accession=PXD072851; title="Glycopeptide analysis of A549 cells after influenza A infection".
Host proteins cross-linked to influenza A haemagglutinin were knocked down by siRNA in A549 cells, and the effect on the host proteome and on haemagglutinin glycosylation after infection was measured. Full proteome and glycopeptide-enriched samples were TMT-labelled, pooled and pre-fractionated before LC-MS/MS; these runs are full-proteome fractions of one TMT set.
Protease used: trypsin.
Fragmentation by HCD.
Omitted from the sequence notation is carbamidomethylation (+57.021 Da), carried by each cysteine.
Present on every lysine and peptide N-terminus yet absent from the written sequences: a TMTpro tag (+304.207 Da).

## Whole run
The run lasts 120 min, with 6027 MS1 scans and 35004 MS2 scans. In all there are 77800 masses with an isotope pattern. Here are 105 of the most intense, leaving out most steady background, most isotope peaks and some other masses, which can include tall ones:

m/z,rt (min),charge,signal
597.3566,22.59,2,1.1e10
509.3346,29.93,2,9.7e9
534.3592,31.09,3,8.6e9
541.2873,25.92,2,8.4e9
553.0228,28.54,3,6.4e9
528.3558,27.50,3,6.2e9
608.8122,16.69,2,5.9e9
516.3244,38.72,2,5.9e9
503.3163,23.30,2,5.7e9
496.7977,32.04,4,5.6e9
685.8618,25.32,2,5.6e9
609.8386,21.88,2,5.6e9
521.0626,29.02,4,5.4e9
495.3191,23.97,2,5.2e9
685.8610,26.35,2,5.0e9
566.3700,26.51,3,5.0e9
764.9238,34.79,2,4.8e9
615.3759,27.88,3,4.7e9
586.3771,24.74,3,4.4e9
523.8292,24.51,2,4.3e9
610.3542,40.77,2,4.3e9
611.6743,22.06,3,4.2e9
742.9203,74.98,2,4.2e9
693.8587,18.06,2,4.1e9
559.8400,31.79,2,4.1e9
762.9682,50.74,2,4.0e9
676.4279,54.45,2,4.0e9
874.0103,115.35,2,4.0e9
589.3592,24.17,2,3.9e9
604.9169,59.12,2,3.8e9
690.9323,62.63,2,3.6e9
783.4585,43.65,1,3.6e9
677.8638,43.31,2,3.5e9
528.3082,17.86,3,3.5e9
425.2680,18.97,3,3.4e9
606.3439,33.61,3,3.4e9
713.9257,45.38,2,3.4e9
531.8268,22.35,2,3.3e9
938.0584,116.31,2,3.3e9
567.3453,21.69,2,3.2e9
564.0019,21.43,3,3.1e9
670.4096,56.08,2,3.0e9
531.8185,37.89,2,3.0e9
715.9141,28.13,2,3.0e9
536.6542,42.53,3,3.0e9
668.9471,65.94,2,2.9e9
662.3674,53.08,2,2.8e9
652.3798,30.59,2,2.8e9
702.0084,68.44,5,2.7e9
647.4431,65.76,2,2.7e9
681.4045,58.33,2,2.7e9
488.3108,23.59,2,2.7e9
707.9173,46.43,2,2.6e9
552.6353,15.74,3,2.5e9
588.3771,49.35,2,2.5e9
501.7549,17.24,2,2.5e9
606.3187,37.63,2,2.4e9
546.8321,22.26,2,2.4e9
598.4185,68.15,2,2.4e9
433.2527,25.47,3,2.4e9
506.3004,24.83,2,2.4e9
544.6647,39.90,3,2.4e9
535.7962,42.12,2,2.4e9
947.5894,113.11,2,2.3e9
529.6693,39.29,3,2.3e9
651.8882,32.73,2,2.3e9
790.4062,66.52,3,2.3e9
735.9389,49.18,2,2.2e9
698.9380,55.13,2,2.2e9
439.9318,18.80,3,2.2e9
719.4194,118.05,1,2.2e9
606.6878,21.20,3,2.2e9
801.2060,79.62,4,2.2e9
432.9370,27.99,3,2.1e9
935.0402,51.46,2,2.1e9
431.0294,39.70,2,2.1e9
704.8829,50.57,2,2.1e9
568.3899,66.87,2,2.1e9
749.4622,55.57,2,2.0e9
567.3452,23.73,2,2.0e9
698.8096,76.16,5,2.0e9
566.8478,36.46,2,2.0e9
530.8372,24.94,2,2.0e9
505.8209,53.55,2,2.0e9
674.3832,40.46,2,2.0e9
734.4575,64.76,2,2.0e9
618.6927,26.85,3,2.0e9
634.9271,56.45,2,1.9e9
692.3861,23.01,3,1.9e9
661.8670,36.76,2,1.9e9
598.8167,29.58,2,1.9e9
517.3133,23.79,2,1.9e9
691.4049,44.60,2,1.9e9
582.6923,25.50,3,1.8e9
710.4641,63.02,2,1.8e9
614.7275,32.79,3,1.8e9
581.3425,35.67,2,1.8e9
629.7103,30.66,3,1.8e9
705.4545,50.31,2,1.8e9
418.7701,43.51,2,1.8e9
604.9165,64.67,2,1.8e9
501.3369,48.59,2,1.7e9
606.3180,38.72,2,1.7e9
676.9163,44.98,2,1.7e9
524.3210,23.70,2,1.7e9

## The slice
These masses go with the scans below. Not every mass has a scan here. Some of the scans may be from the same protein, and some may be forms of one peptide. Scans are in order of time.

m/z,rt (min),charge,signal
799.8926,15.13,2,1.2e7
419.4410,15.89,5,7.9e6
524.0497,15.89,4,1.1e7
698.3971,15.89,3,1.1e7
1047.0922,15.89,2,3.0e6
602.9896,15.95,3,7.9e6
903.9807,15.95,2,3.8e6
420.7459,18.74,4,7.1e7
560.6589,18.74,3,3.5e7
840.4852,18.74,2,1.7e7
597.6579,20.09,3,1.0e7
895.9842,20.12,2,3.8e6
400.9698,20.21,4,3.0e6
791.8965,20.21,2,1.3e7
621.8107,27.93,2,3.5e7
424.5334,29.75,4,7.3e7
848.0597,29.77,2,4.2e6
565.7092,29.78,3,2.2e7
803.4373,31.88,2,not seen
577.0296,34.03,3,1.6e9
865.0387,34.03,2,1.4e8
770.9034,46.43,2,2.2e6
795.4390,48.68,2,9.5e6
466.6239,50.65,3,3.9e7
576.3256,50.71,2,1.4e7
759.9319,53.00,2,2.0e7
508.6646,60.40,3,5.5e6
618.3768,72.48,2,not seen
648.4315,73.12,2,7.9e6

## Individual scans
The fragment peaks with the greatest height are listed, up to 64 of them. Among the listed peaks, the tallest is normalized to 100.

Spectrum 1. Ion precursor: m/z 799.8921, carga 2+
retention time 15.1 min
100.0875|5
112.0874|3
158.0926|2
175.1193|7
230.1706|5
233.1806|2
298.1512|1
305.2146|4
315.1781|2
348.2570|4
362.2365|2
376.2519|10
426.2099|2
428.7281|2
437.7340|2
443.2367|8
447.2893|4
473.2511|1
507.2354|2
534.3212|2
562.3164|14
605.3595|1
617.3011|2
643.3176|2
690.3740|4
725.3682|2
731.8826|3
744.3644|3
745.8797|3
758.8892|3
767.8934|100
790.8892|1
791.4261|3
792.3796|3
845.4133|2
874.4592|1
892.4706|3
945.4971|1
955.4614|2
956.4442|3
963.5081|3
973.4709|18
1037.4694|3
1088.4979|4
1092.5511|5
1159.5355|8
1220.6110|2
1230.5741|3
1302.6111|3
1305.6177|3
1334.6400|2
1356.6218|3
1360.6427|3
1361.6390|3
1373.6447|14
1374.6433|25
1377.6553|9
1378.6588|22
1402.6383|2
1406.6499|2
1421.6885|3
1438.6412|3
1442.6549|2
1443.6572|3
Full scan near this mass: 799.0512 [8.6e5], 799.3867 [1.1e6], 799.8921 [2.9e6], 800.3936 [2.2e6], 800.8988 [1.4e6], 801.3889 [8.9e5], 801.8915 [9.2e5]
Candidate peptides:
- AADQTTAEQGM[Oxidation]R [99%]
Source protein: Golgin subfamily A member 1 (GOLGA1, Q92805)
What each peak is: imm. R-NH3 = 112.0874 | y(1)-NH3+ = 158.0926 | y(1)+ = 175.1193 | intact tag = 305.2146 | y(3)-CH4SO+ = 315.1781 | a(1)+ = 348.2570 | b(1)+ = 376.2519 | y(4)-CH4SO+ = 443.2367 | b(2)+ = 447.2893 | y(4)+ = 507.2354 | a(3)+ = 534.3212 | b(3)+ = 562.3164 | y(6)-CH4SO+ = 643.3176 | b(4)+ = 690.3740 | y(7)-CH4SO+ = 744.3644 | precursor-CH4SO++ = 767.8934 | precursor-H2O++ = 790.8892 | b(5)+ = 791.4261 | y(8)-CH4SO+ = 845.4133 | b(6)-H2O+ = 874.4592 | b(6)+ = 892.4706 | b(7)-H2O+ = 945.4971 | b(7)+ = 963.5081 | y(9)-CH4SO+ = 973.4709 | y(9)+ = 1037.4694 | y(10)-CH4SO+ = 1088.4979 | b(8)+ = 1092.5511 | y(11)-CH4SO+ = 1159.5355 | b(9)+ = 1220.6110 | b(11)-H2O+ = 1406.6499

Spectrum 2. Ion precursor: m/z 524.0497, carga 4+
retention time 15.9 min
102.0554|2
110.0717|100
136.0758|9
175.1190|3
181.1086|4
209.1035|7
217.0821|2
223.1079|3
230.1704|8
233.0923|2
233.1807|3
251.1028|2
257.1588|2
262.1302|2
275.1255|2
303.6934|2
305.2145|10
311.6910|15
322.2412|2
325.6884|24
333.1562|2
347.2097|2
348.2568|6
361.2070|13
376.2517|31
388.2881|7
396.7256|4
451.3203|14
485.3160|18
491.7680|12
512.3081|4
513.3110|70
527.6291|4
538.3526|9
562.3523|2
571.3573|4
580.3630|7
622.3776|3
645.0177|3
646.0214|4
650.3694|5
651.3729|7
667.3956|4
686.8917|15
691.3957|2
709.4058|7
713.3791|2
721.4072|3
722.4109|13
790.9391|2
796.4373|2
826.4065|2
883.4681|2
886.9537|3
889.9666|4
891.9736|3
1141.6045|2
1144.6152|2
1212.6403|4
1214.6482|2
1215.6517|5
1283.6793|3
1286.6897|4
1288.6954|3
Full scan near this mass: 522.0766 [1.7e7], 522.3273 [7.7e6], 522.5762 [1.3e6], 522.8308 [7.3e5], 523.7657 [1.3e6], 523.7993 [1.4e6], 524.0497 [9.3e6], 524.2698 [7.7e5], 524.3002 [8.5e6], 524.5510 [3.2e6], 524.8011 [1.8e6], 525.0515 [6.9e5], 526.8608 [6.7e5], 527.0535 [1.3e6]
Candidate peptides:
- AHHAACKEEK [99%]
Source protein: Protein kinase C and casein kinase substrate in neurons protein 2 (PACSIN2, Q9UNF0)
What each peak is: imm. E = 102.0554 | imm. H = 110.0717 | HA-CO internal = 181.1086 | HA internal = 209.1035 | b(2)++ = 257.1588 | HH internal = 275.1255 | intact tag = 305.2145 | b(3)++ = 325.6884 | a(1)+ = 348.2568 | b(4)++ = 361.2070 | b(1)+ = 376.2517 | b(5)++ = 396.7256 | y(1)+ = 451.3203 | a(2)+ = 485.3160 | b(2)+ = 513.3110 | y(8)+++ = 527.6291 | y(2)-H2O+ = 562.3523 | y(4)++ = 571.3573 | y(2)+ = 580.3630 | a(3)+ = 622.3776 | b(3)+ = 650.3694 | y(5)++ = 651.3729 | y(6)++ = 686.8917 | y(3)-H2O+ = 691.3957 | y(3)+ = 709.4058 | b(4)+ = 721.4072 | y(7)++ = 722.4109 | y(8)++ = 790.9391

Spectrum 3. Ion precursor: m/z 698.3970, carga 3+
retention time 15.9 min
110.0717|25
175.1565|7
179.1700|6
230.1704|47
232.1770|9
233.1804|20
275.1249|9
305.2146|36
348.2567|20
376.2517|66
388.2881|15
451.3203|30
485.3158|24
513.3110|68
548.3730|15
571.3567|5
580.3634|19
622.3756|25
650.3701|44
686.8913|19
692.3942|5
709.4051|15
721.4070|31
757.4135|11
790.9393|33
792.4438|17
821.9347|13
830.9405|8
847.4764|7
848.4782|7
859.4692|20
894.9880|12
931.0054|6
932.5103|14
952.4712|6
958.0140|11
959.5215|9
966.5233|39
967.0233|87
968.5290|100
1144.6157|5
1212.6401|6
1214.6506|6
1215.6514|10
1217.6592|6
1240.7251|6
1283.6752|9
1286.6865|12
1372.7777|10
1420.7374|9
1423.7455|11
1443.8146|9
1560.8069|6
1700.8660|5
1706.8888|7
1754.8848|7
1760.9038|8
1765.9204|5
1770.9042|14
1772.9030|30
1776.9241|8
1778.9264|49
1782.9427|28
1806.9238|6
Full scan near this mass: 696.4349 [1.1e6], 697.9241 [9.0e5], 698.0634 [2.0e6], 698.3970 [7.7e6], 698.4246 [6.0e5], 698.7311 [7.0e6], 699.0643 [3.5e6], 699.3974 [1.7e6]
The same neutral mass as scan 2, at another charge and at about the same time. The peaks in common include scan 2's b(3)+, b(4)+, y(1)+, y(2)+, y(3)+, y(4)++, y(6)++ and y(8)++.
Candidate peptides:
- AHHAACKEEK [99%]
Source protein: Protein kinase C and casein kinase substrate in neurons protein 2 (PACSIN2, Q9UNF0)
What each peak is: imm. H = 110.0717 | HH internal = 275.1249 | intact tag = 305.2146 | a(1)+ = 348.2567 | b(1)+ = 376.2517 | y(1)+ = 451.3203 | a(2)+ = 485.3158 | b(2)+ = 513.3110 | y(4)++ = 571.3567 | y(2)+ = 580.3634 | a(3)+ = 622.3756 | b(3)+ = 650.3701 | y(6)++ = 686.8913 | precursor-H2O+++ = 692.3942 | y(3)+ = 709.4051 | b(4)+ = 721.4070 | b(8)++ = 757.4135 | y(8)++ = 790.9393 | b(5)+ = 792.4438 | b(9)++ = 821.9347 | y(9)++ = 859.4692 | b(6)+ = 952.4712 | y(6)+ = 1372.7777 | y(7)+ = 1443.8146

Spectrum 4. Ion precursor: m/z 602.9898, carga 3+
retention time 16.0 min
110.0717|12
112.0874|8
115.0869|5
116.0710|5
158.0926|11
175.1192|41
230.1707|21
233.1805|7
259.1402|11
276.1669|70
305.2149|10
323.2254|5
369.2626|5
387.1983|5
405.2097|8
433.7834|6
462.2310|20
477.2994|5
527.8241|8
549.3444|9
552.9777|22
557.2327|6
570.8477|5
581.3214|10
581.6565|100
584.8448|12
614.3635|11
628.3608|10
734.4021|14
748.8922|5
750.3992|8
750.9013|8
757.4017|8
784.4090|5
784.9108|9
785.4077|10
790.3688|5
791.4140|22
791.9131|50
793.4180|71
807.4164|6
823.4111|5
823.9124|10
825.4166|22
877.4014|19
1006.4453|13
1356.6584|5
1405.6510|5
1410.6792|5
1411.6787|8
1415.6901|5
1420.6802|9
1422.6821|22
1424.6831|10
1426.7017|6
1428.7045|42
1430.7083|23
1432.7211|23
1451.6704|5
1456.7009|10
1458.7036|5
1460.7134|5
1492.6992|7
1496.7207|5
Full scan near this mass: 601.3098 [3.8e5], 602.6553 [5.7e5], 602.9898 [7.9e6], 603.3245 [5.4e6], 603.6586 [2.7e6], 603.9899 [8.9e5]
Candidate peptides:
- KESTNSM[Oxidation]ETR [99%]
Source protein: Prefoldin subunit 3 (VBP1, P61758)
What each peak is: imm. R-NH3 = 112.0874 | y(1)-NH3+ = 158.0926 | y(1)+ = 175.1192 | y(2)-NH3+ = 259.1402 | y(2)+ = 276.1669 | intact tag = 305.2149 | b(1)++ = 369.2626 | y(3)-H2O+ = 387.1983 | y(3)+ = 405.2097 | b(2)++ = 433.7834 | b(3)++ = 477.2994 | b(4)++ = 527.8241 | precursor-CH4SO+++ = 581.6565 | b(5)++ = 584.8448 | b(6)++ = 628.3608 | b(8)-H2O++ = 757.4017 | y(7)-CH4SO+ = 790.3688 | y(8)-CH4SO+ = 877.4014 | y(9)-CH4SO+ = 1006.4453

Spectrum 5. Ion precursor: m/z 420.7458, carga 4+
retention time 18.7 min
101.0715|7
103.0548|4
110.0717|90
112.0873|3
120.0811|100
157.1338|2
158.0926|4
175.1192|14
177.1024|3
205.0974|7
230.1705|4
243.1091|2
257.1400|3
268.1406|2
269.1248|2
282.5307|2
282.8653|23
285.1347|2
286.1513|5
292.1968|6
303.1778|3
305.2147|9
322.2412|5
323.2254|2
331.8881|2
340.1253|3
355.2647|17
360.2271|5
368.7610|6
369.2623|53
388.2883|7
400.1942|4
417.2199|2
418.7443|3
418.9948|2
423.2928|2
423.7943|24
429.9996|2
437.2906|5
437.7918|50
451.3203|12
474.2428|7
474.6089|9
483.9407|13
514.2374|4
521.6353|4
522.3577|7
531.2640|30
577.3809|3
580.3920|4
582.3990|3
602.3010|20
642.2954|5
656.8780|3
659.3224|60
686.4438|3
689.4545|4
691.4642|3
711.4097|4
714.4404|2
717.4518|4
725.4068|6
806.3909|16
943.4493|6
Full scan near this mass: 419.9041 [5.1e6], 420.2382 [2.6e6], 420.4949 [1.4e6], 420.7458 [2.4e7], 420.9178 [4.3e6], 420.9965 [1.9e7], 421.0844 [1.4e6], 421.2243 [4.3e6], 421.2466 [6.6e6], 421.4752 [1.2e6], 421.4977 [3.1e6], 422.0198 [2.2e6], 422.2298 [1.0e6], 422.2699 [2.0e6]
Candidate peptides:
- KHFGAGGNQR [99%]
Source protein: Vacuolar protein sorting-associated protein 35 (VPS35, Q96QK1)
What each peak is: imm. Q = 101.0715 | imm. H = 110.0717 | imm. R-NH3 = 112.0873 | imm. F = 120.0811 | y(1)-NH3+ = 158.0926 | y(1)+ = 175.1192 | FG-CO internal = 177.1024 | FG internal = 205.0974 | NQ internal = 243.1091 | HF-CO internal = 257.1400 | HF internal = 285.1347 | y(2)-NH3+ = 286.1513 | b(2)+++ = 292.1968 | y(2)+ = 303.1778 | intact tag = 305.2147 | b(4)+++ = 360.2271 | b(1)++ = 369.2623 | y(3)-NH3+ = 400.1942 | y(3)+ = 417.2199 | b(2)++ = 437.7918 | y(4)+ = 474.2428 | y(5)-NH3+ = 514.2374 | y(5)+ = 531.2640 | y(6)+ = 602.3010 | y(7)-NH3+ = 642.2954 | y(7)+ = 659.3224 | y(8)+ = 806.3909 | y(9)+ = 943.4493

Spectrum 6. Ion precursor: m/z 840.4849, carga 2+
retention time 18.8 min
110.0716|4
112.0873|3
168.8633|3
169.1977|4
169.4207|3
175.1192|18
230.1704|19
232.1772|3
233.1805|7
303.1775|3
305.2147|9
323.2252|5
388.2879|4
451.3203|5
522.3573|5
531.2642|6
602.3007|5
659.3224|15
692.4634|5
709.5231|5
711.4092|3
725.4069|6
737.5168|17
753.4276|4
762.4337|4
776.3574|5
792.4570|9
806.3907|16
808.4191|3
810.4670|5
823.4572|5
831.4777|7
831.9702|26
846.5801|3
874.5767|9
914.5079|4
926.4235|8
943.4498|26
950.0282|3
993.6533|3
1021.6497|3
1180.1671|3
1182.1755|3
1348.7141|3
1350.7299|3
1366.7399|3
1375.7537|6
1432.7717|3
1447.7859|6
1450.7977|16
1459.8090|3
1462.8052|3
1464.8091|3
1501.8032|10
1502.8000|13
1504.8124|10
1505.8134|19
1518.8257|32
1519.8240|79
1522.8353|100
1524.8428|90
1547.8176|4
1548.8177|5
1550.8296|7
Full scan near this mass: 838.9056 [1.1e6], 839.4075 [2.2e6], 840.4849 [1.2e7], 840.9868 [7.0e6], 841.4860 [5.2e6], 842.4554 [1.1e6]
Same neutral mass as scan 5, in a different charge state and at about the same time. Recurring here: that scan's y(1)+, y(2)+, y(5)+, y(6)+, y(7)+, y(8)+ and y(9)+.
Candidate peptides:
- KHFGAGGNQR [99%]
Source protein: Vacuolar protein sorting-associated protein 35 (VPS35, Q96QK1)
What each peak is: imm. H = 110.0716 | imm. R-NH3 = 112.0873 | y(1)+ = 175.1192 | y(2)+ = 303.1775 | intact tag = 305.2147 | y(5)+ = 531.2642 | y(6)+ = 602.3007 | y(7)+ = 659.3224 | a(1)+ = 709.5231 | b(1)+ = 737.5168 | b(9)++ = 753.4276 | y(8)+ = 806.3907 | precursor-H2O++ = 831.4777 | precursor-NH3++ = 831.9702 | a(2)+ = 846.5801 | b(2)+ = 874.5767 | y(9)-NH3+ = 926.4235 | y(9)+ = 943.4498 | a(3)+ = 993.6533 | b(3)+ = 1021.6497

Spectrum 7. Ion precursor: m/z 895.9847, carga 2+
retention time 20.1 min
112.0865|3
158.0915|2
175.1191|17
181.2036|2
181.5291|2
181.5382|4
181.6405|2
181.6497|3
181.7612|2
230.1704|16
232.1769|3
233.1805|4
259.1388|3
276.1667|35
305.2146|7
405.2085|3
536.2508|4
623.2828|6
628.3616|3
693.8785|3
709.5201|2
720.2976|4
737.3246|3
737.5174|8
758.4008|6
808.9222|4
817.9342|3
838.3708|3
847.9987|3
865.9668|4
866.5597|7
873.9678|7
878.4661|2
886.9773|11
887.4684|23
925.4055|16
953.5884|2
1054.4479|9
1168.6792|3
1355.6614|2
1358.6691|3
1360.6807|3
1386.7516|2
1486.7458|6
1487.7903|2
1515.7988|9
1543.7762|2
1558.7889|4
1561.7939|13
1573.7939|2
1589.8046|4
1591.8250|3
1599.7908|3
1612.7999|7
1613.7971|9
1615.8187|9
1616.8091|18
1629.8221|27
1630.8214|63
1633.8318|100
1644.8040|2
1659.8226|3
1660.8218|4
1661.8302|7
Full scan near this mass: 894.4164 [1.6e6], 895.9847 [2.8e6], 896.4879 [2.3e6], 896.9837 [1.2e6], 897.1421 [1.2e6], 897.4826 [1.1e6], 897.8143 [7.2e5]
Compared with scan 4, this peptide measures about 15.99 Da lighter. Recurring here: that scan's b(6)++, y(1)+, y(2)+ and y(3)+.
Candidate peptides:
- KESTNSMETR [99%]
Source protein: Prefoldin subunit 3 (VBP1, P61758)
What each peak is: imm. R-NH3 = 112.0865 | y(1)-NH3+ = 158.0915 | y(1)+ = 175.1191 | y(2)-NH3+ = 259.1388 | y(2)+ = 276.1667 | intact tag = 305.2146 | y(3)+ = 405.2085 | y(4)+ = 536.2508 | y(5)+ = 623.2828 | b(6)++ = 628.3616 | b(7)++ = 693.8785 | a(1)+ = 709.5201 | y(6)-NH3+ = 720.2976 | y(6)+ = 737.3246 | b(1)+ = 737.5174 | b(8)++ = 758.4008 | b(9)++ = 808.9222 | y(7)+ = 838.3708 | b(2)+ = 866.5597 | precursor-H2O++ = 886.9773 | precursor-NH3++ = 887.4684 | y(8)+ = 925.4055 | b(3)+ = 953.5884 | y(9)+ = 1054.4479 | b(5)+ = 1168.6792 | b(7)+ = 1386.7516 | b(8)+ = 1515.7988

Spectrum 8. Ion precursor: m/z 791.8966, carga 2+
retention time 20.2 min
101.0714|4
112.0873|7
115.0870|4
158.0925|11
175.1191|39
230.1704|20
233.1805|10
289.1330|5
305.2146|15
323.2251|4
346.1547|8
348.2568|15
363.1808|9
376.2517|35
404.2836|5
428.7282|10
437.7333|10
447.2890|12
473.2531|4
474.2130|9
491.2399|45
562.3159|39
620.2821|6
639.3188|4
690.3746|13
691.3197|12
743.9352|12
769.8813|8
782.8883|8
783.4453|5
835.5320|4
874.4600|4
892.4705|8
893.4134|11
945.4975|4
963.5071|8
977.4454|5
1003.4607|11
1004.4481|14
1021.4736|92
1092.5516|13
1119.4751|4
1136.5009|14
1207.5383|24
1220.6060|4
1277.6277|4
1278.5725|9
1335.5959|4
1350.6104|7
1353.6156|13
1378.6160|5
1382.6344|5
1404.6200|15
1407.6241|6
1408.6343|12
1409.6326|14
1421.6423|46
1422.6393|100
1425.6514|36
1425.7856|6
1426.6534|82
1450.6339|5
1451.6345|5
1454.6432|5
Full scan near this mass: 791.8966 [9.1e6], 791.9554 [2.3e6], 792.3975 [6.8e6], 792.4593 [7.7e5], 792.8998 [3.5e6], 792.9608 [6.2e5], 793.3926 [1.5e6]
Compared with scan 1, this peptide measures about 15.99 Da lighter. Shared peaks include scan 1's b(2)+, b(3)+, b(4)+, b(6)+, b(7)+, b(8)+, b(9)+ and y(1)+. Shifted by that mass: that scan's y(4)+ to 491.2399, y(9)+ to 1021.4736.
Candidate peptides:
- AADQTTAEQGMR [99%]
Source protein: Golgin subfamily A member 1 (GOLGA1, Q92805)
What each peak is: imm. Q = 101.0714 | imm. R-NH3 = 112.0873 | y(1)-NH3+ = 158.0925 | y(1)+ = 175.1191 | y(2)-NH3+ = 289.1330 | intact tag = 305.2146 | y(3)-NH3+ = 346.1547 | a(1)+ = 348.2568 | y(3)+ = 363.1808 | b(1)+ = 376.2517 | b(2)+ = 447.2890 | y(4)-NH3+ = 474.2130 | y(4)+ = 491.2399 | b(3)+ = 562.3159 | y(5)+ = 620.2821 | b(4)+ = 690.3746 | y(6)+ = 691.3197 | precursor-H2O++ = 782.8883 | b(6)-H2O+ = 874.4600 | b(6)+ = 892.4705 | y(8)+ = 893.4134 | b(7)-H2O+ = 945.4975 | b(7)+ = 963.5071 | y(9)-H2O+ = 1003.4607 | y(9)-NH3+ = 1004.4481 | y(9)+ = 1021.4736 | b(8)+ = 1092.5516 | y(10)-NH3+ = 1119.4751 | y(10)+ = 1136.5009 | y(11)+ = 1207.5383 | b(9)+ = 1220.6060 | b(10)+ = 1277.6277

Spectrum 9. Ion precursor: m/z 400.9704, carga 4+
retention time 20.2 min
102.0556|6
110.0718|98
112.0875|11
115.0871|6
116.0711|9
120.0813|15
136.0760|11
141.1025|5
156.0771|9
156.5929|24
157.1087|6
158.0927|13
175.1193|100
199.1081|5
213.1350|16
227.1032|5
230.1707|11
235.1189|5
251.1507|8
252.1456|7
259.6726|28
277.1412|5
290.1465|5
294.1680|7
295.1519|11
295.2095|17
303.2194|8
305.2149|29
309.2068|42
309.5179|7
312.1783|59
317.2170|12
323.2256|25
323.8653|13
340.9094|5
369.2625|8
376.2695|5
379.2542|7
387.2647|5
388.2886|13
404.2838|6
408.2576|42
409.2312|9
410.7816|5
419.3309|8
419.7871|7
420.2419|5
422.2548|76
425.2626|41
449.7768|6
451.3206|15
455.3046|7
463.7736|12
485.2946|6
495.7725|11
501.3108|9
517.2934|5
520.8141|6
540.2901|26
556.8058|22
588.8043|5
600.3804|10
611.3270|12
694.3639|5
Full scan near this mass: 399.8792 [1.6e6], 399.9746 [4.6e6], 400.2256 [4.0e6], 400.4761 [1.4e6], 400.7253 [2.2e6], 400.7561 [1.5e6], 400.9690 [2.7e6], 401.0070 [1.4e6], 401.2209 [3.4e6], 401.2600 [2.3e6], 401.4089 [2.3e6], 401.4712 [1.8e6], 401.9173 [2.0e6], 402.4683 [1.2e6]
Candidate peptides:
- GRVPEM[Oxidation]ADLHR [99%]
Source protein: Superkiller complex protein 2 (SKIC2, Q15477)
What each peak is: imm. E = 102.0556 | imm. H = 110.0718 | imm. R-NH3 = 112.0875 | y(2)++ = 156.5929 | y(1)-H2O+ = 157.1087 | y(1)-NH3+ = 158.0927 | y(1)+ = 175.1193 | PE-CO internal = 199.1081 | y(3)++ = 213.1350 | PE internal = 227.1032 | LH internal = 251.1507 | b(2)++ = 259.6726 | y(2)-H2O+ = 294.1680 | y(2)-NH3+ = 295.1519 | intact tag = 305.2149 | b(3)++ = 309.2068 | y(2)+ = 312.1783 | b(5)++ = 422.2548 | y(3)+ = 425.2626 | b(6)++ = 495.7725 | b(2)-NH3+ = 501.3108 | y(4)+ = 540.2901 | b(8)++ = 588.8043 | b(3)-NH3+ = 600.3804 | y(5)+ = 611.3270 | y(6)-CH4SO+ = 694.3639

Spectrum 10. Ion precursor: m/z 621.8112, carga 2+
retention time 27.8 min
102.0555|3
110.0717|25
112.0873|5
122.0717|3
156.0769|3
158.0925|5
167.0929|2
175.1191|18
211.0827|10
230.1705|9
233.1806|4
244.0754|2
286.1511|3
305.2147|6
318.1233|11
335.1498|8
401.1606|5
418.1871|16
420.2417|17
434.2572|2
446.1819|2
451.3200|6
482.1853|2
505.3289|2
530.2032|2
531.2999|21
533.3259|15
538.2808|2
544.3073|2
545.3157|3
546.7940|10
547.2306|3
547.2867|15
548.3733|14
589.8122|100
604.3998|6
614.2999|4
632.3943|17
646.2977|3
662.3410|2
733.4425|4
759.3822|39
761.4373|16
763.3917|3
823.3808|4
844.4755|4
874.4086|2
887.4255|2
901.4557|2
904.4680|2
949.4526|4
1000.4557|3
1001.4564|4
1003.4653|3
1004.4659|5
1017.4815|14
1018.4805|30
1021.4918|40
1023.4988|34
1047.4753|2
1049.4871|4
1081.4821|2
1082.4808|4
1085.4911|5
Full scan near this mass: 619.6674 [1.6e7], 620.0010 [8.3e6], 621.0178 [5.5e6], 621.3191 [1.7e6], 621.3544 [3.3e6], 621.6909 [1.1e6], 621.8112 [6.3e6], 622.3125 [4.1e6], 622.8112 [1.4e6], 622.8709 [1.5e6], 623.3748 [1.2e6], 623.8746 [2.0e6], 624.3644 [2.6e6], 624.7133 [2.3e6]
Candidate peptides:
- DLVEM[Oxidation]CR [99%]
Source protein: Vacuolar protein sorting-associated protein 35 (VPS35, Q96QK1)
What each peak is: imm. E = 102.0555 | imm. R-NH3 = 112.0873 | y(1)-NH3+ = 158.0925 | y(1)+ = 175.1191 | intact tag = 305.2147 | y(2)-NH3+ = 318.1233 | y(2)+ = 335.1498 | y(3)-CH4SO+ = 418.1871 | b(1)+ = 420.2417 | y(3)+ = 482.1853 | a(2)+ = 505.3289 | b(2)+ = 533.3259 | y(4)-CH4SO+ = 547.2306 | precursor-CH4SO++ = 589.8122 | a(3)+ = 604.3998 | b(3)+ = 632.3943 | y(5)-CH4SO+ = 646.2977 | a(4)+ = 733.4425 | y(6)-CH4SO+ = 759.3822 | b(4)+ = 761.4373 | y(6)+ = 823.3808 | b(5)-CH4SO+ = 844.4755

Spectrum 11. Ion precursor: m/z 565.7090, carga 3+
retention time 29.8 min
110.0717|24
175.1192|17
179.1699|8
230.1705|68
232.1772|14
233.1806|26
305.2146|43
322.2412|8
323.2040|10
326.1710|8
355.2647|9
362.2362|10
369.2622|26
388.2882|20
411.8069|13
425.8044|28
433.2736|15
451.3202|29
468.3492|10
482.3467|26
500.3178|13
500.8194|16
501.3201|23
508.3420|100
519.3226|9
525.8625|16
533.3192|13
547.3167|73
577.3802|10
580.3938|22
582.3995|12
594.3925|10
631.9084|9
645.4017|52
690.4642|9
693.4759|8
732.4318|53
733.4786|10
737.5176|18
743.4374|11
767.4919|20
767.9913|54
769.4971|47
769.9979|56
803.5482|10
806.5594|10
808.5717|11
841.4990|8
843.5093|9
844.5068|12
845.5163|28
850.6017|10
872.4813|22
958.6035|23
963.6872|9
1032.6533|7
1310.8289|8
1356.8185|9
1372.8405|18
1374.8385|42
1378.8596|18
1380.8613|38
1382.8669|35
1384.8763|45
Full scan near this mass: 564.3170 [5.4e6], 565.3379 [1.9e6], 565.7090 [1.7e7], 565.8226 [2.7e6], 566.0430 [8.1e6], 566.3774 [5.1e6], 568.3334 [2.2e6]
Candidate peptides:
- KLLSHGK [99%]
Source protein: Large ribosomal subunit protein eL6 (RPL6, Q02878)
What each peak is: imm. H = 110.0717 | intact tag = 305.2146 | y(3)++ = 323.2040 | b(1)++ = 369.2622 | b(2)++ = 425.8044 | y(1)+ = 451.3202 | b(3)++ = 482.3467 | y(2)+ = 508.3420 | b(4)++ = 525.8625 | b(5)++ = 594.3925 | y(3)+ = 645.4017 | y(4)+ = 732.4318 | b(1)+ = 737.5176 | y(5)+ = 845.5163 | b(2)+ = 850.6017 | y(6)+ = 958.6035 | b(3)+ = 963.6872

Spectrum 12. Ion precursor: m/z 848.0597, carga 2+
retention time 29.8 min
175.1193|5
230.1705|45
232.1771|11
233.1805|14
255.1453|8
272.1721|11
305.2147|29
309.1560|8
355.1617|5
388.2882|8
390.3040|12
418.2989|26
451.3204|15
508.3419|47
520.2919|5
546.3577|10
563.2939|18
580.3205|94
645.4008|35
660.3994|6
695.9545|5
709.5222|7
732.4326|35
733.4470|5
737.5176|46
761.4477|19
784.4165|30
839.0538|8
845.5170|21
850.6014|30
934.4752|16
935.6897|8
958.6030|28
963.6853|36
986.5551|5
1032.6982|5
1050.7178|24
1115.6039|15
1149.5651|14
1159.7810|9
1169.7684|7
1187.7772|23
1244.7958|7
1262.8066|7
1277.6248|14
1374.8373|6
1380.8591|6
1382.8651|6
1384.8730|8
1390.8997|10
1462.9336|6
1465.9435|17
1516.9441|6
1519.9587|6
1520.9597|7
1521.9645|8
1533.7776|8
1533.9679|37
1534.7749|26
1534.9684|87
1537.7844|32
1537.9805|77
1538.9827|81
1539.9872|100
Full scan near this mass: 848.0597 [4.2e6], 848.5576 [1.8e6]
Same neutral mass as scan 11, at another charge and at about the same time. Shared peaks include scan 11's b(2)+, b(3)+, y(1)+, y(2)+, y(3)+, y(4)+, y(5)+ and y(6)+.
Candidate peptides:
- KLLSHGK [99%]
Source protein: Large ribosomal subunit protein eL6 (RPL6, Q02878)
What each peak is: intact tag = 305.2147 | y(1)+ = 451.3204 | y(2)+ = 508.3419 | y(3)+ = 645.4008 | a(1)+ = 709.5222 | y(4)+ = 732.4326 | b(1)+ = 737.5176 | precursor-H2O++ = 839.0538 | y(5)+ = 845.5170 | b(2)+ = 850.6014 | a(3)+ = 935.6897 | y(6)+ = 958.6030 | b(3)+ = 963.6853 | b(4)-H2O+ = 1032.6982 | b(4)+ = 1050.7178 | a(5)+ = 1159.7810 | b(5)-H2O+ = 1169.7684 | b(5)+ = 1187.7772 | b(6)+ = 1244.7958

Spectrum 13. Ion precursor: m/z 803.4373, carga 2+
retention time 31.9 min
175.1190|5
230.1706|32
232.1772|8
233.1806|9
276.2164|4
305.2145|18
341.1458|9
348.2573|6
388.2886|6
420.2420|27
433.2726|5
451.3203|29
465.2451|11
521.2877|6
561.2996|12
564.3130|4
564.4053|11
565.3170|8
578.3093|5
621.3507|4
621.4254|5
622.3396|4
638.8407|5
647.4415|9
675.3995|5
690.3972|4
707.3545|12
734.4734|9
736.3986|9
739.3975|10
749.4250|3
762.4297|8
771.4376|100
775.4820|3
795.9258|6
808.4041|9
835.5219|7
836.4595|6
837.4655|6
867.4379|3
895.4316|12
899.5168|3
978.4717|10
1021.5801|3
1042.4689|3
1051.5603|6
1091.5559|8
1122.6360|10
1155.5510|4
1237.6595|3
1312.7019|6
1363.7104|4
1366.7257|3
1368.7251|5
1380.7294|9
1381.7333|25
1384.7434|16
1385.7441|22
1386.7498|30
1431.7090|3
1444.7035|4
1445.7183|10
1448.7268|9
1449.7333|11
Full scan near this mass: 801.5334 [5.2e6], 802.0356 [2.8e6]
Candidate peptides:
- DTGETSM[Oxidation]LK [99%]
Source protein: STEAP1 protein (STEAP1, Q9UHE8) (or a close relative)
What each peak is: intact tag = 305.2145 | b(1)+ = 420.2420 | y(1)+ = 451.3203 | b(2)+ = 521.2877 | y(2)+ = 564.4053 | b(3)+ = 578.3093 | y(3)-CH4SO+ = 647.4415 | b(4)+ = 707.3545 | y(4)-CH4SO+ = 734.4734 | precursor-CH4SO++ = 771.4376 | b(5)+ = 808.4041 | y(5)-CH4SO+ = 835.5219 | a(6)+ = 867.4379 | b(6)+ = 895.4316 | y(5)+ = 899.5168 | b(7)-CH4SO+ = 978.4717 | y(7)-CH4SO+ = 1021.5801 | b(7)+ = 1042.4689 | b(8)-CH4SO+ = 1091.5559 | y(8)-CH4SO+ = 1122.6360 | b(8)+ = 1155.5510

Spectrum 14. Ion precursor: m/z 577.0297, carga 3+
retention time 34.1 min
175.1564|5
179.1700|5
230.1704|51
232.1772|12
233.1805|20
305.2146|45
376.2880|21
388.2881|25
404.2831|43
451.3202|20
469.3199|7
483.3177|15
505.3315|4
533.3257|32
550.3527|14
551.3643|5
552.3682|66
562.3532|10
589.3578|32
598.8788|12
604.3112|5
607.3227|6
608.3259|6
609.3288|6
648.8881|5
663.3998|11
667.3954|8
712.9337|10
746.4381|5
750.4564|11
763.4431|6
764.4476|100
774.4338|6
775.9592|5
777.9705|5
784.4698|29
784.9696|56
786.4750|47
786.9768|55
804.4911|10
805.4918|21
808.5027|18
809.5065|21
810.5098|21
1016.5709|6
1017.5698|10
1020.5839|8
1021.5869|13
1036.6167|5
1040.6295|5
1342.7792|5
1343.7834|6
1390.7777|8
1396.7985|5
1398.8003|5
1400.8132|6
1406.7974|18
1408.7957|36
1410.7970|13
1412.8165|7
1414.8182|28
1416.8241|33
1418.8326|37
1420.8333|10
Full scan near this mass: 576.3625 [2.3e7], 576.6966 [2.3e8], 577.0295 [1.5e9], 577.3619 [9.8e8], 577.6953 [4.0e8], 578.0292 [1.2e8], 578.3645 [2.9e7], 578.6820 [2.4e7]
Candidate peptides:
- VEKPDTK [99%]
Source protein: Large ribosomal subunit protein eL6 (RPL6, Q02878)
What each peak is: intact tag = 305.2146 | a(1)+ = 376.2880 | b(1)+ = 404.2831 | y(1)+ = 451.3202 | b(3)++ = 483.3177 | a(2)+ = 505.3315 | b(2)+ = 533.3257 | y(2)+ = 552.3682 | b(5)++ = 589.3578 | y(5)++ = 598.8788 | y(6)++ = 663.3998 | y(3)+ = 667.3954 | y(4)-H2O+ = 746.4381 | y(4)+ = 764.4476 | EKPD internal = 774.4338

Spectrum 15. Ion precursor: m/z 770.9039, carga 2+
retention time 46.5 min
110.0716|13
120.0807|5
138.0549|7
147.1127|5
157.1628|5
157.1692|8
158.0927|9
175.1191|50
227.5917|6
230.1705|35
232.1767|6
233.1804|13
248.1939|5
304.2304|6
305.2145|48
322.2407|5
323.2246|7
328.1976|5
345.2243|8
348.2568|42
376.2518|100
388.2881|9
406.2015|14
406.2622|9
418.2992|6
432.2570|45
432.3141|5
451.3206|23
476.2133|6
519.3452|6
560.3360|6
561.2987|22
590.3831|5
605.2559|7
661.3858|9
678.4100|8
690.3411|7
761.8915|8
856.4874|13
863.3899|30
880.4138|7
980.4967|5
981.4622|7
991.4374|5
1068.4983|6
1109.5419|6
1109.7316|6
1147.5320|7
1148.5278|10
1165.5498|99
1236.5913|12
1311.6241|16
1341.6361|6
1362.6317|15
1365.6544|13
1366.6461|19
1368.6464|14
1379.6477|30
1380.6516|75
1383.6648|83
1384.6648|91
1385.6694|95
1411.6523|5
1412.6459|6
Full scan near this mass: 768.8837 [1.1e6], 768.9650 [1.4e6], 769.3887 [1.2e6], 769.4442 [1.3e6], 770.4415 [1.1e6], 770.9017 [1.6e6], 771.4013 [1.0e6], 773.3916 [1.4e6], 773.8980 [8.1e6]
Candidate peptides:
- APSTW[Trp->Kynurenin]EESGLR [90%]
Source protein: rRNA methyltransferase 3, mitochondrial (MRM3, Q9HC36)
What each peak is: y(1)-NH3+ = 158.0927 | y(1)+ = 175.1191 | intact tag = 305.2145 | y(3)-NH3+ = 328.1976 | y(3)+ = 345.2243 | a(1)+ = 348.2568 | b(1)+ = 376.2518 | y(4)+ = 432.2570 | PSTW[Trp->Kynurenin] internal = 476.2133 | b(3)+ = 560.3360 | y(5)+ = 561.2987 | PSTW[Trp->Kynurenin]E internal = 605.2559 | b(4)+ = 661.3858 | y(6)+ = 690.3411 | precursor-H2O++ = 761.8915 | y(7)-NH3+ = 863.3899 | y(7)+ = 880.4138 | b(6)+ = 980.4967 | y(8)+ = 981.4622 | y(9)+ = 1068.4983 | b(7)+ = 1109.5419 | y(10)-H2O+ = 1147.5320 | y(10)-NH3+ = 1148.5278 | y(10)+ = 1165.5498

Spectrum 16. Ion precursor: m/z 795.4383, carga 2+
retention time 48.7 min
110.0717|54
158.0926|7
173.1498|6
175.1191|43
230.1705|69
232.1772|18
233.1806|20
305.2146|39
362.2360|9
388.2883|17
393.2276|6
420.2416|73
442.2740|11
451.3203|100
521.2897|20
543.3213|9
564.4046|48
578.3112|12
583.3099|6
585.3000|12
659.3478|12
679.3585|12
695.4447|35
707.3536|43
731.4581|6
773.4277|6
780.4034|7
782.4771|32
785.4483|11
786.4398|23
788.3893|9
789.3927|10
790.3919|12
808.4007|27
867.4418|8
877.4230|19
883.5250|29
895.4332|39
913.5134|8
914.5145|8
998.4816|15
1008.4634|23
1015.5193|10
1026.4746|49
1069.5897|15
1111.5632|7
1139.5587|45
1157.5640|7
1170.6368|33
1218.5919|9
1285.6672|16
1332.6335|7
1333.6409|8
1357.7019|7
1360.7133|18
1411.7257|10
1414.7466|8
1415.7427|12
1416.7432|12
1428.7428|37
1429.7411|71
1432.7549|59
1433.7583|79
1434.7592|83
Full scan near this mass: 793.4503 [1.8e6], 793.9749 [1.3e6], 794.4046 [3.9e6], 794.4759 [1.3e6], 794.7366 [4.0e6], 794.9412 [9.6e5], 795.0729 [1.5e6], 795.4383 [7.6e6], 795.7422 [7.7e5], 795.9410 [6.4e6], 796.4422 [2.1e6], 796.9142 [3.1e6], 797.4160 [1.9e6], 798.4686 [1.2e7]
Against scan 13, the neutral mass is about 16.00 Da lighter. Recurring here: scan 13's b(1)+, b(2)+, b(3)+, b(4)+, b(5)+, b(6)+, y(1)+ and y(2)+. Moved by the same mass: scan 13's b(7)+ to 1026.4746, b(8)+ to 1139.5587, y(5)+ to 883.5250.
Candidate peptides:
- DTGETSMLK [99%]
Source protein: STEAP1 protein (STEAP1, Q9UHE8) (or a close relative)
What each peak is: intact tag = 305.2146 | b(1)+ = 420.2416 | y(1)+ = 451.3203 | b(2)+ = 521.2897 | y(2)+ = 564.4046 | b(3)+ = 578.3112 | a(4)+ = 679.3585 | y(3)+ = 695.4447 | b(4)+ = 707.3536 | a(5)+ = 780.4034 | y(4)+ = 782.4771 | precursor-H2O++ = 786.4398 | b(5)-H2O+ = 790.3919 | b(5)+ = 808.4007 | a(6)+ = 867.4418 | b(6)-H2O+ = 877.4230 | y(5)+ = 883.5250 | b(6)+ = 895.4332 | a(7)+ = 998.4816 | b(7)-H2O+ = 1008.4634 | b(7)+ = 1026.4746 | y(7)+ = 1069.5897 | a(8)+ = 1111.5632 | b(8)+ = 1139.5587 | y(8)+ = 1170.6368

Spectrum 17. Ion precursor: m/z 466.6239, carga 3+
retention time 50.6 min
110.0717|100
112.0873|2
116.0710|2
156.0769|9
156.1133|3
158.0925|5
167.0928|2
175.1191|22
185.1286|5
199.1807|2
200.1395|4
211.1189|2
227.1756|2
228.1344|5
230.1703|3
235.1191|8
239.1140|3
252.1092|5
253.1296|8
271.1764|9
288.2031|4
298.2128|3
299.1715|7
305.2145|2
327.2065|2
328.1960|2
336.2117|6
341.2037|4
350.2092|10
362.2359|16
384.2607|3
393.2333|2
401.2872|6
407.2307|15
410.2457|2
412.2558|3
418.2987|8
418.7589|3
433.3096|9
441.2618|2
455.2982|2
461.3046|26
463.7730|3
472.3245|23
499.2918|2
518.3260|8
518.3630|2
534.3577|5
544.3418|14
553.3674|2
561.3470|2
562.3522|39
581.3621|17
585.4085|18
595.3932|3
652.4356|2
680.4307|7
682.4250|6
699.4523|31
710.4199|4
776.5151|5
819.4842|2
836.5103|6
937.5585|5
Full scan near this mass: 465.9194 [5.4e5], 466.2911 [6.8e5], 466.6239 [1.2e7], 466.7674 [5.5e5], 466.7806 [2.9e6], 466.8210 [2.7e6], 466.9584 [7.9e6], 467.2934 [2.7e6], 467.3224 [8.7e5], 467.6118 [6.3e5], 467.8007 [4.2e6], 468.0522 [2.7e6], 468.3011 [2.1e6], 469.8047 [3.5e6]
Candidate peptides:
- GVTHNIALLR [99%]
Source protein: Propionyl-CoA carboxylase alpha chain, mitochondrial (PCCA, P05165)
What each peak is: imm. H = 110.0717 | imm. R-NH3 = 112.0873 | y(1)-NH3+ = 158.0925 | y(1)+ = 175.1191 | IA internal = 185.1286 | LL-CO internal = 199.1807 | NI-CO internal = 200.1395 | TH-CO internal = 211.1189 | LL internal = 227.1756 | NI internal = 228.1344 | TH internal = 239.1140 | HN internal = 252.1092 | y(2)-NH3+ = 271.1764 | y(2)+ = 288.2031 | IAL internal = 298.2128 | NIA internal = 299.1715 | intact tag = 305.2145 | b(4)-H2O++ = 341.2037 | b(4)++ = 350.2092 | b(1)+ = 362.2359 | y(3)-NH3+ = 384.2607 | y(3)+ = 401.2872 | b(5)++ = 407.2307 | y(7)-NH3++ = 410.2457 | NIAL internal = 412.2558 | y(7)++ = 418.7589 | a(2)+ = 433.3096 | y(4)-NH3+ = 455.2982 | b(2)+ = 461.3046 | b(6)++ = 463.7730 | y(4)+ = 472.3245 | b(7)++ = 499.2918 | a(3)+ = 534.3577 | b(3)-H2O+ = 544.3418 | b(3)+ = 562.3522 | y(5)+ = 585.4085 | y(6)-NH3+ = 682.4250 | y(6)+ = 699.4523 | y(7)-NH3+ = 819.4842 | y(7)+ = 836.5103 | y(8)+ = 937.5585

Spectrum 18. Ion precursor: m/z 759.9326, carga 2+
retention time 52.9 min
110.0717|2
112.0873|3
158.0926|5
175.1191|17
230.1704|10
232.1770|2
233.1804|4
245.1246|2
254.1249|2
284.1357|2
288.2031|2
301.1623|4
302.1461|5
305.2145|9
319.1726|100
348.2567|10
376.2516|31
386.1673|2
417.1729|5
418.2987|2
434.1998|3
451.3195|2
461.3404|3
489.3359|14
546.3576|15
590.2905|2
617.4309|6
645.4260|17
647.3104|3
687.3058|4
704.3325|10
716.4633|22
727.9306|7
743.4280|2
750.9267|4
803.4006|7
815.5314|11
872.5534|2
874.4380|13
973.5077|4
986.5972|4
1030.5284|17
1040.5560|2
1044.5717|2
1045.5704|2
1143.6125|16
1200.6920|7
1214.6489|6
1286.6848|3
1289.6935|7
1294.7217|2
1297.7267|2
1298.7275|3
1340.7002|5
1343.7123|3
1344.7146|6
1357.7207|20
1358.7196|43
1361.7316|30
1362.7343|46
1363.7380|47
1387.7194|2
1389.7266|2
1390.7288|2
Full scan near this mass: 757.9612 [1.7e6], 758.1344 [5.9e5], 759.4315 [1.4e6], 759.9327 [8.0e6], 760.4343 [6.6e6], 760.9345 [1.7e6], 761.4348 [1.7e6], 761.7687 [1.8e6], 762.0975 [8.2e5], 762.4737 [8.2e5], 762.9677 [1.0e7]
Candidate peptides:
- ALGVAVGGGVDGSR [99%]
Source protein: Syntaxin-18 (STX18, Q9P2W9)
What each peak is: imm. R-NH3 = 112.0873 | y(1)-NH3+ = 158.0926 | y(1)+ = 175.1191 | y(2)-NH3+ = 245.1246 | y(3)-H2O+ = 301.1623 | y(3)-NH3+ = 302.1461 | intact tag = 305.2145 | y(3)+ = 319.1726 | a(1)+ = 348.2567 | b(1)+ = 376.2516 | y(4)-NH3+ = 417.1729 | y(4)+ = 434.1998 | a(2)+ = 461.3404 | b(2)+ = 489.3359 | b(3)+ = 546.3576 | y(6)+ = 590.2905 | a(4)+ = 617.4309 | b(4)+ = 645.4260 | y(7)+ = 647.3104 | y(8)-NH3+ = 687.3058 | y(8)+ = 704.3325 | b(5)+ = 716.4633 | precursor-H2O++ = 750.9267 | y(9)+ = 803.4006 | b(6)+ = 815.5314 | b(7)+ = 872.5534 | y(10)+ = 874.4380 | y(11)+ = 973.5077 | b(9)+ = 986.5972 | y(12)+ = 1030.5284 | y(13)+ = 1143.6125 | b(11)+ = 1200.6920

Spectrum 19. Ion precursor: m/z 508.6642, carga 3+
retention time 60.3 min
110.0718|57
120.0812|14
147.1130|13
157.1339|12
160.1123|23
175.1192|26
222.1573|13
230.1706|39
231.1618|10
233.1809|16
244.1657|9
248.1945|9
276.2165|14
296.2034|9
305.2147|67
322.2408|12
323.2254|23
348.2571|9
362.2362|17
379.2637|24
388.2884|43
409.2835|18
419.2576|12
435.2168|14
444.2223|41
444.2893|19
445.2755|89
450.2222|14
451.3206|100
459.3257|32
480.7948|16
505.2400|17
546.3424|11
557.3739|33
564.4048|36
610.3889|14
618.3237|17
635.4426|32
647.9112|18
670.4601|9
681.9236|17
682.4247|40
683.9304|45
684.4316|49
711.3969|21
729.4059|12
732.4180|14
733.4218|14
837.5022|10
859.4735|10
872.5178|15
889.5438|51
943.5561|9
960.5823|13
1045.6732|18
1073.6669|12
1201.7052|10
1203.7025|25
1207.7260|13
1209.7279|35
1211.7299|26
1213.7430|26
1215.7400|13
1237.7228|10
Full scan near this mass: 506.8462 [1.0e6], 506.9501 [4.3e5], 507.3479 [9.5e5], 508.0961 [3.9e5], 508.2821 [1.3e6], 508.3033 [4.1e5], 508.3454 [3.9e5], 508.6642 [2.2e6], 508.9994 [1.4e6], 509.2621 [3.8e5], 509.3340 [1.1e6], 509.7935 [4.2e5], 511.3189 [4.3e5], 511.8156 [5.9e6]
Candidate peptides:
- RLISDALK [99%]
Source protein: rRNA methyltransferase 3, mitochondrial (MRM3, Q9HC36)
What each peak is: b(1)++ = 231.1618 | intact tag = 305.2147 | y(5)++ = 419.2576 | b(5)++ = 445.2755 | y(1)+ = 451.3206 | b(6)++ = 480.7948 | b(2)-NH3+ = 557.3739 | y(2)+ = 564.4048 | y(3)+ = 635.4426 | b(3)-NH3+ = 670.4601 | y(5)+ = 837.5022 | b(5)-NH3+ = 872.5178 | b(5)+ = 889.5438 | b(6)-NH3+ = 943.5561 | b(6)+ = 960.5823 | a(7)+ = 1045.6732 | b(7)+ = 1073.6669

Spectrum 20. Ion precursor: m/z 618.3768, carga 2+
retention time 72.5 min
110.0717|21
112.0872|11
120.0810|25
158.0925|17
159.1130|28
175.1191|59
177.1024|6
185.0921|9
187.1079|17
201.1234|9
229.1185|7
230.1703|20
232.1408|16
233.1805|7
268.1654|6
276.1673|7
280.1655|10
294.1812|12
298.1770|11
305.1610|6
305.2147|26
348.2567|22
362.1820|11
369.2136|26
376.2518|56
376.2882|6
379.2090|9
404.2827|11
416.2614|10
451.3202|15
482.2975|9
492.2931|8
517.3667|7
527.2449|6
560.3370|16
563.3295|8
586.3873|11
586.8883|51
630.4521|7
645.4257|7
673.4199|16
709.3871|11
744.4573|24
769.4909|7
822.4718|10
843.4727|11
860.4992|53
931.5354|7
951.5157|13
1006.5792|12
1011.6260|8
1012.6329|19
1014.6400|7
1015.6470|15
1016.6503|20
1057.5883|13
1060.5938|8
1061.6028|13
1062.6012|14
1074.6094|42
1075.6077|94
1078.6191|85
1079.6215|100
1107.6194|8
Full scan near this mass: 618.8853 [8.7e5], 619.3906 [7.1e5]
Candidate peptides:
- APSIALGFR [99%]
Source protein: Major facilitator superfamily domain-containing protein 10 (MFSD10, Q14728)
What each peak is: imm. R-NH3 = 112.0872 | imm. F = 120.0810 | y(1)-NH3+ = 158.0925 | y(1)+ = 175.1191 | PSI-H2O internal = 280.1655 | PSI internal = 298.1770 | y(2)-NH3+ = 305.1610 | intact tag = 305.2147 | a(1)+ = 348.2567 | y(3)-NH3+ = 362.1820 | PSIA internal = 369.2136 | b(1)+ = 376.2518 | y(3)+ = 379.2090 | PSIAL internal = 482.2975 | y(4)+ = 492.2931 | b(3)+ = 560.3370 | y(5)+ = 563.3295 | a(4)+ = 645.4257 | b(4)+ = 673.4199 | b(5)+ = 744.4573 | y(8)-NH3+ = 843.4727 | y(8)+ = 860.4992

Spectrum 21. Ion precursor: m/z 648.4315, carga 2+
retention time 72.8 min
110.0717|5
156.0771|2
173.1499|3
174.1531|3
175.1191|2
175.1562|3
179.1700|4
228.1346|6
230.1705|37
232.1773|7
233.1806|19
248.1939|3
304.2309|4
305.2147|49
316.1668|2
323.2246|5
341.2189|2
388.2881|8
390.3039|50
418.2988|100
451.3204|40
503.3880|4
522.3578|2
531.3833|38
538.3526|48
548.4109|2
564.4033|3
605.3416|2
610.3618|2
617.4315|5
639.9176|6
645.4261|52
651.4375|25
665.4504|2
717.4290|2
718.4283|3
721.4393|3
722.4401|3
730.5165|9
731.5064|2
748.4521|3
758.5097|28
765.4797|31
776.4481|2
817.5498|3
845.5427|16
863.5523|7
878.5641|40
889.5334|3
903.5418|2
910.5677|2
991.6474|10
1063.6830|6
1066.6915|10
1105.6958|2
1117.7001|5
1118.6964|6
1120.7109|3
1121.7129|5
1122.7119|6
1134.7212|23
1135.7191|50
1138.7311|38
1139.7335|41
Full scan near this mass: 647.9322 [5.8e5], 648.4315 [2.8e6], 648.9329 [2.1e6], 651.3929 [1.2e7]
Candidate peptides:
- LIGGISK [70%]
- ILGGLSK [20%]
Source protein: Major facilitator superfamily domain-containing protein 10 (MFSD10, Q14728) (or a close relative)
What each peak is for the first candidate: IGG internal = 228.1346 | intact tag = 305.2147 | IGGI internal = 341.2189 | a(1)+ = 390.3039 | b(1)+ = 418.2988 | y(1)+ = 451.3204 | a(2)+ = 503.3880 | b(2)+ = 531.3833 | y(2)+ = 538.3526 | a(4)+ = 617.4315 | precursor-NH3++ = 639.9176 | b(4)+ = 645.4261 | y(3)+ = 651.4375 | a(5)+ = 730.5165 | y(5)-NH3+ = 748.4521 | b(5)+ = 758.5097 | y(5)+ = 765.4797 | a(6)+ = 817.5498 | b(6)+ = 845.5427 | y(6)+ = 878.5641

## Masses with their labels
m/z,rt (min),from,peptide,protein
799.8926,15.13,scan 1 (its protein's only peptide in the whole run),AADQTTAEQGM[Oxidation]R,GOLGA1 (rests on one peptide)
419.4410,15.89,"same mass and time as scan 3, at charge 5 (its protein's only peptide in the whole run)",AHHAACKEEK,PACSIN2 (rests on one peptide)
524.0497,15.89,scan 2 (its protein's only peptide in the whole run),AHHAACKEEK,PACSIN2 (rests on one peptide)
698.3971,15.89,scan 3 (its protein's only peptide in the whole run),AHHAACKEEK,PACSIN2 (rests on one peptide)
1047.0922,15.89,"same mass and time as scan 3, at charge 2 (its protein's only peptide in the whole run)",AHHAACKEEK,PACSIN2 (rests on one peptide)
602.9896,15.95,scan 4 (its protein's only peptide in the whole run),KESTNSM[Oxidation]ETR,VBP1 (rests on one peptide)
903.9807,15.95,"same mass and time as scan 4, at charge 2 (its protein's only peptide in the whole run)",KESTNSM[Oxidation]ETR,VBP1 (rests on one peptide)
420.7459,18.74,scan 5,KHFGAGGNQR,VPS35
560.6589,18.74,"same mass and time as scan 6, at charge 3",KHFGAGGNQR,VPS35
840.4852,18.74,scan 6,KHFGAGGNQR,VPS35
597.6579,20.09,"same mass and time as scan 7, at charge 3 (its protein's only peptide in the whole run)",KESTNSMETR,VBP1 (rests on one peptide)
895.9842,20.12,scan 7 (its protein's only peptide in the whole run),KESTNSMETR,VBP1 (rests on one peptide)
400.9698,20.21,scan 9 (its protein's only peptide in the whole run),GRVPEM[Oxidation]ADLHR,SKIC2 (rests on one peptide)
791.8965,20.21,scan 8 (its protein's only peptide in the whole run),AADQTTAEQGMR,GOLGA1 (rests on one peptide)
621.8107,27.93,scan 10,DLVEM[Oxidation]CR,VPS35
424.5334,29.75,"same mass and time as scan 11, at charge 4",KLLSHGK,RPL6
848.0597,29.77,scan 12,KLLSHGK,RPL6
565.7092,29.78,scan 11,KLLSHGK,RPL6
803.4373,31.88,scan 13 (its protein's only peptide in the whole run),DTGETSM[Oxidation]LK,STEAP1 (or a close relative) (rests on one peptide)
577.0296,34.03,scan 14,VEKPDTK,RPL6
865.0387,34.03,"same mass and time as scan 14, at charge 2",VEKPDTK,RPL6
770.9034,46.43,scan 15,APSTW[Trp->Kynurenin]EESGLR,MRM3
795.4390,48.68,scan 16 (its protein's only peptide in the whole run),DTGETSMLK,STEAP1 (or a close relative) (rests on one peptide)
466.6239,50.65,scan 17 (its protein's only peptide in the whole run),GVTHNIALLR,PCCA (rests on one peptide)
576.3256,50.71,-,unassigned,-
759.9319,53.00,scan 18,ALGVAVGGGVDGSR,STX18
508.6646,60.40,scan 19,RLISDALK,MRM3
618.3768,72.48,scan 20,APSIALGFR,MFSD10
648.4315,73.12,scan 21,LIGGISK (I or L uncertain),MFSD10 (or a close relative)

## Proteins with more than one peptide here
- Scans 5, 6 and 10: 2 peptides of Vacuolar protein sorting-associated protein 35 (VPS35, Q96QK1). These scans cover residues 132-138 and 515-524 of its 796 residues.
- Scans 11, 12 and 14: 2 peptides of Large ribosomal subunit protein eL6 (RPL6, Q02878). These scans cover residues 6-12 and 124-130 of its 288 residues.
- Scans 15 and 19: 2 peptides of rRNA methyltransferase 3, mitochondrial (MRM3, Q9HC36). These scans cover residues 83-93 and 129-136 of its 420 residues.
- Scans 20 and 21: 2 peptides of Major facilitator superfamily domain-containing protein 10 (MFSD10, Q14728). These scans cover residues 148-154 and 232-240 of its 455 residues. 1 of the peptides could also come from a close relative.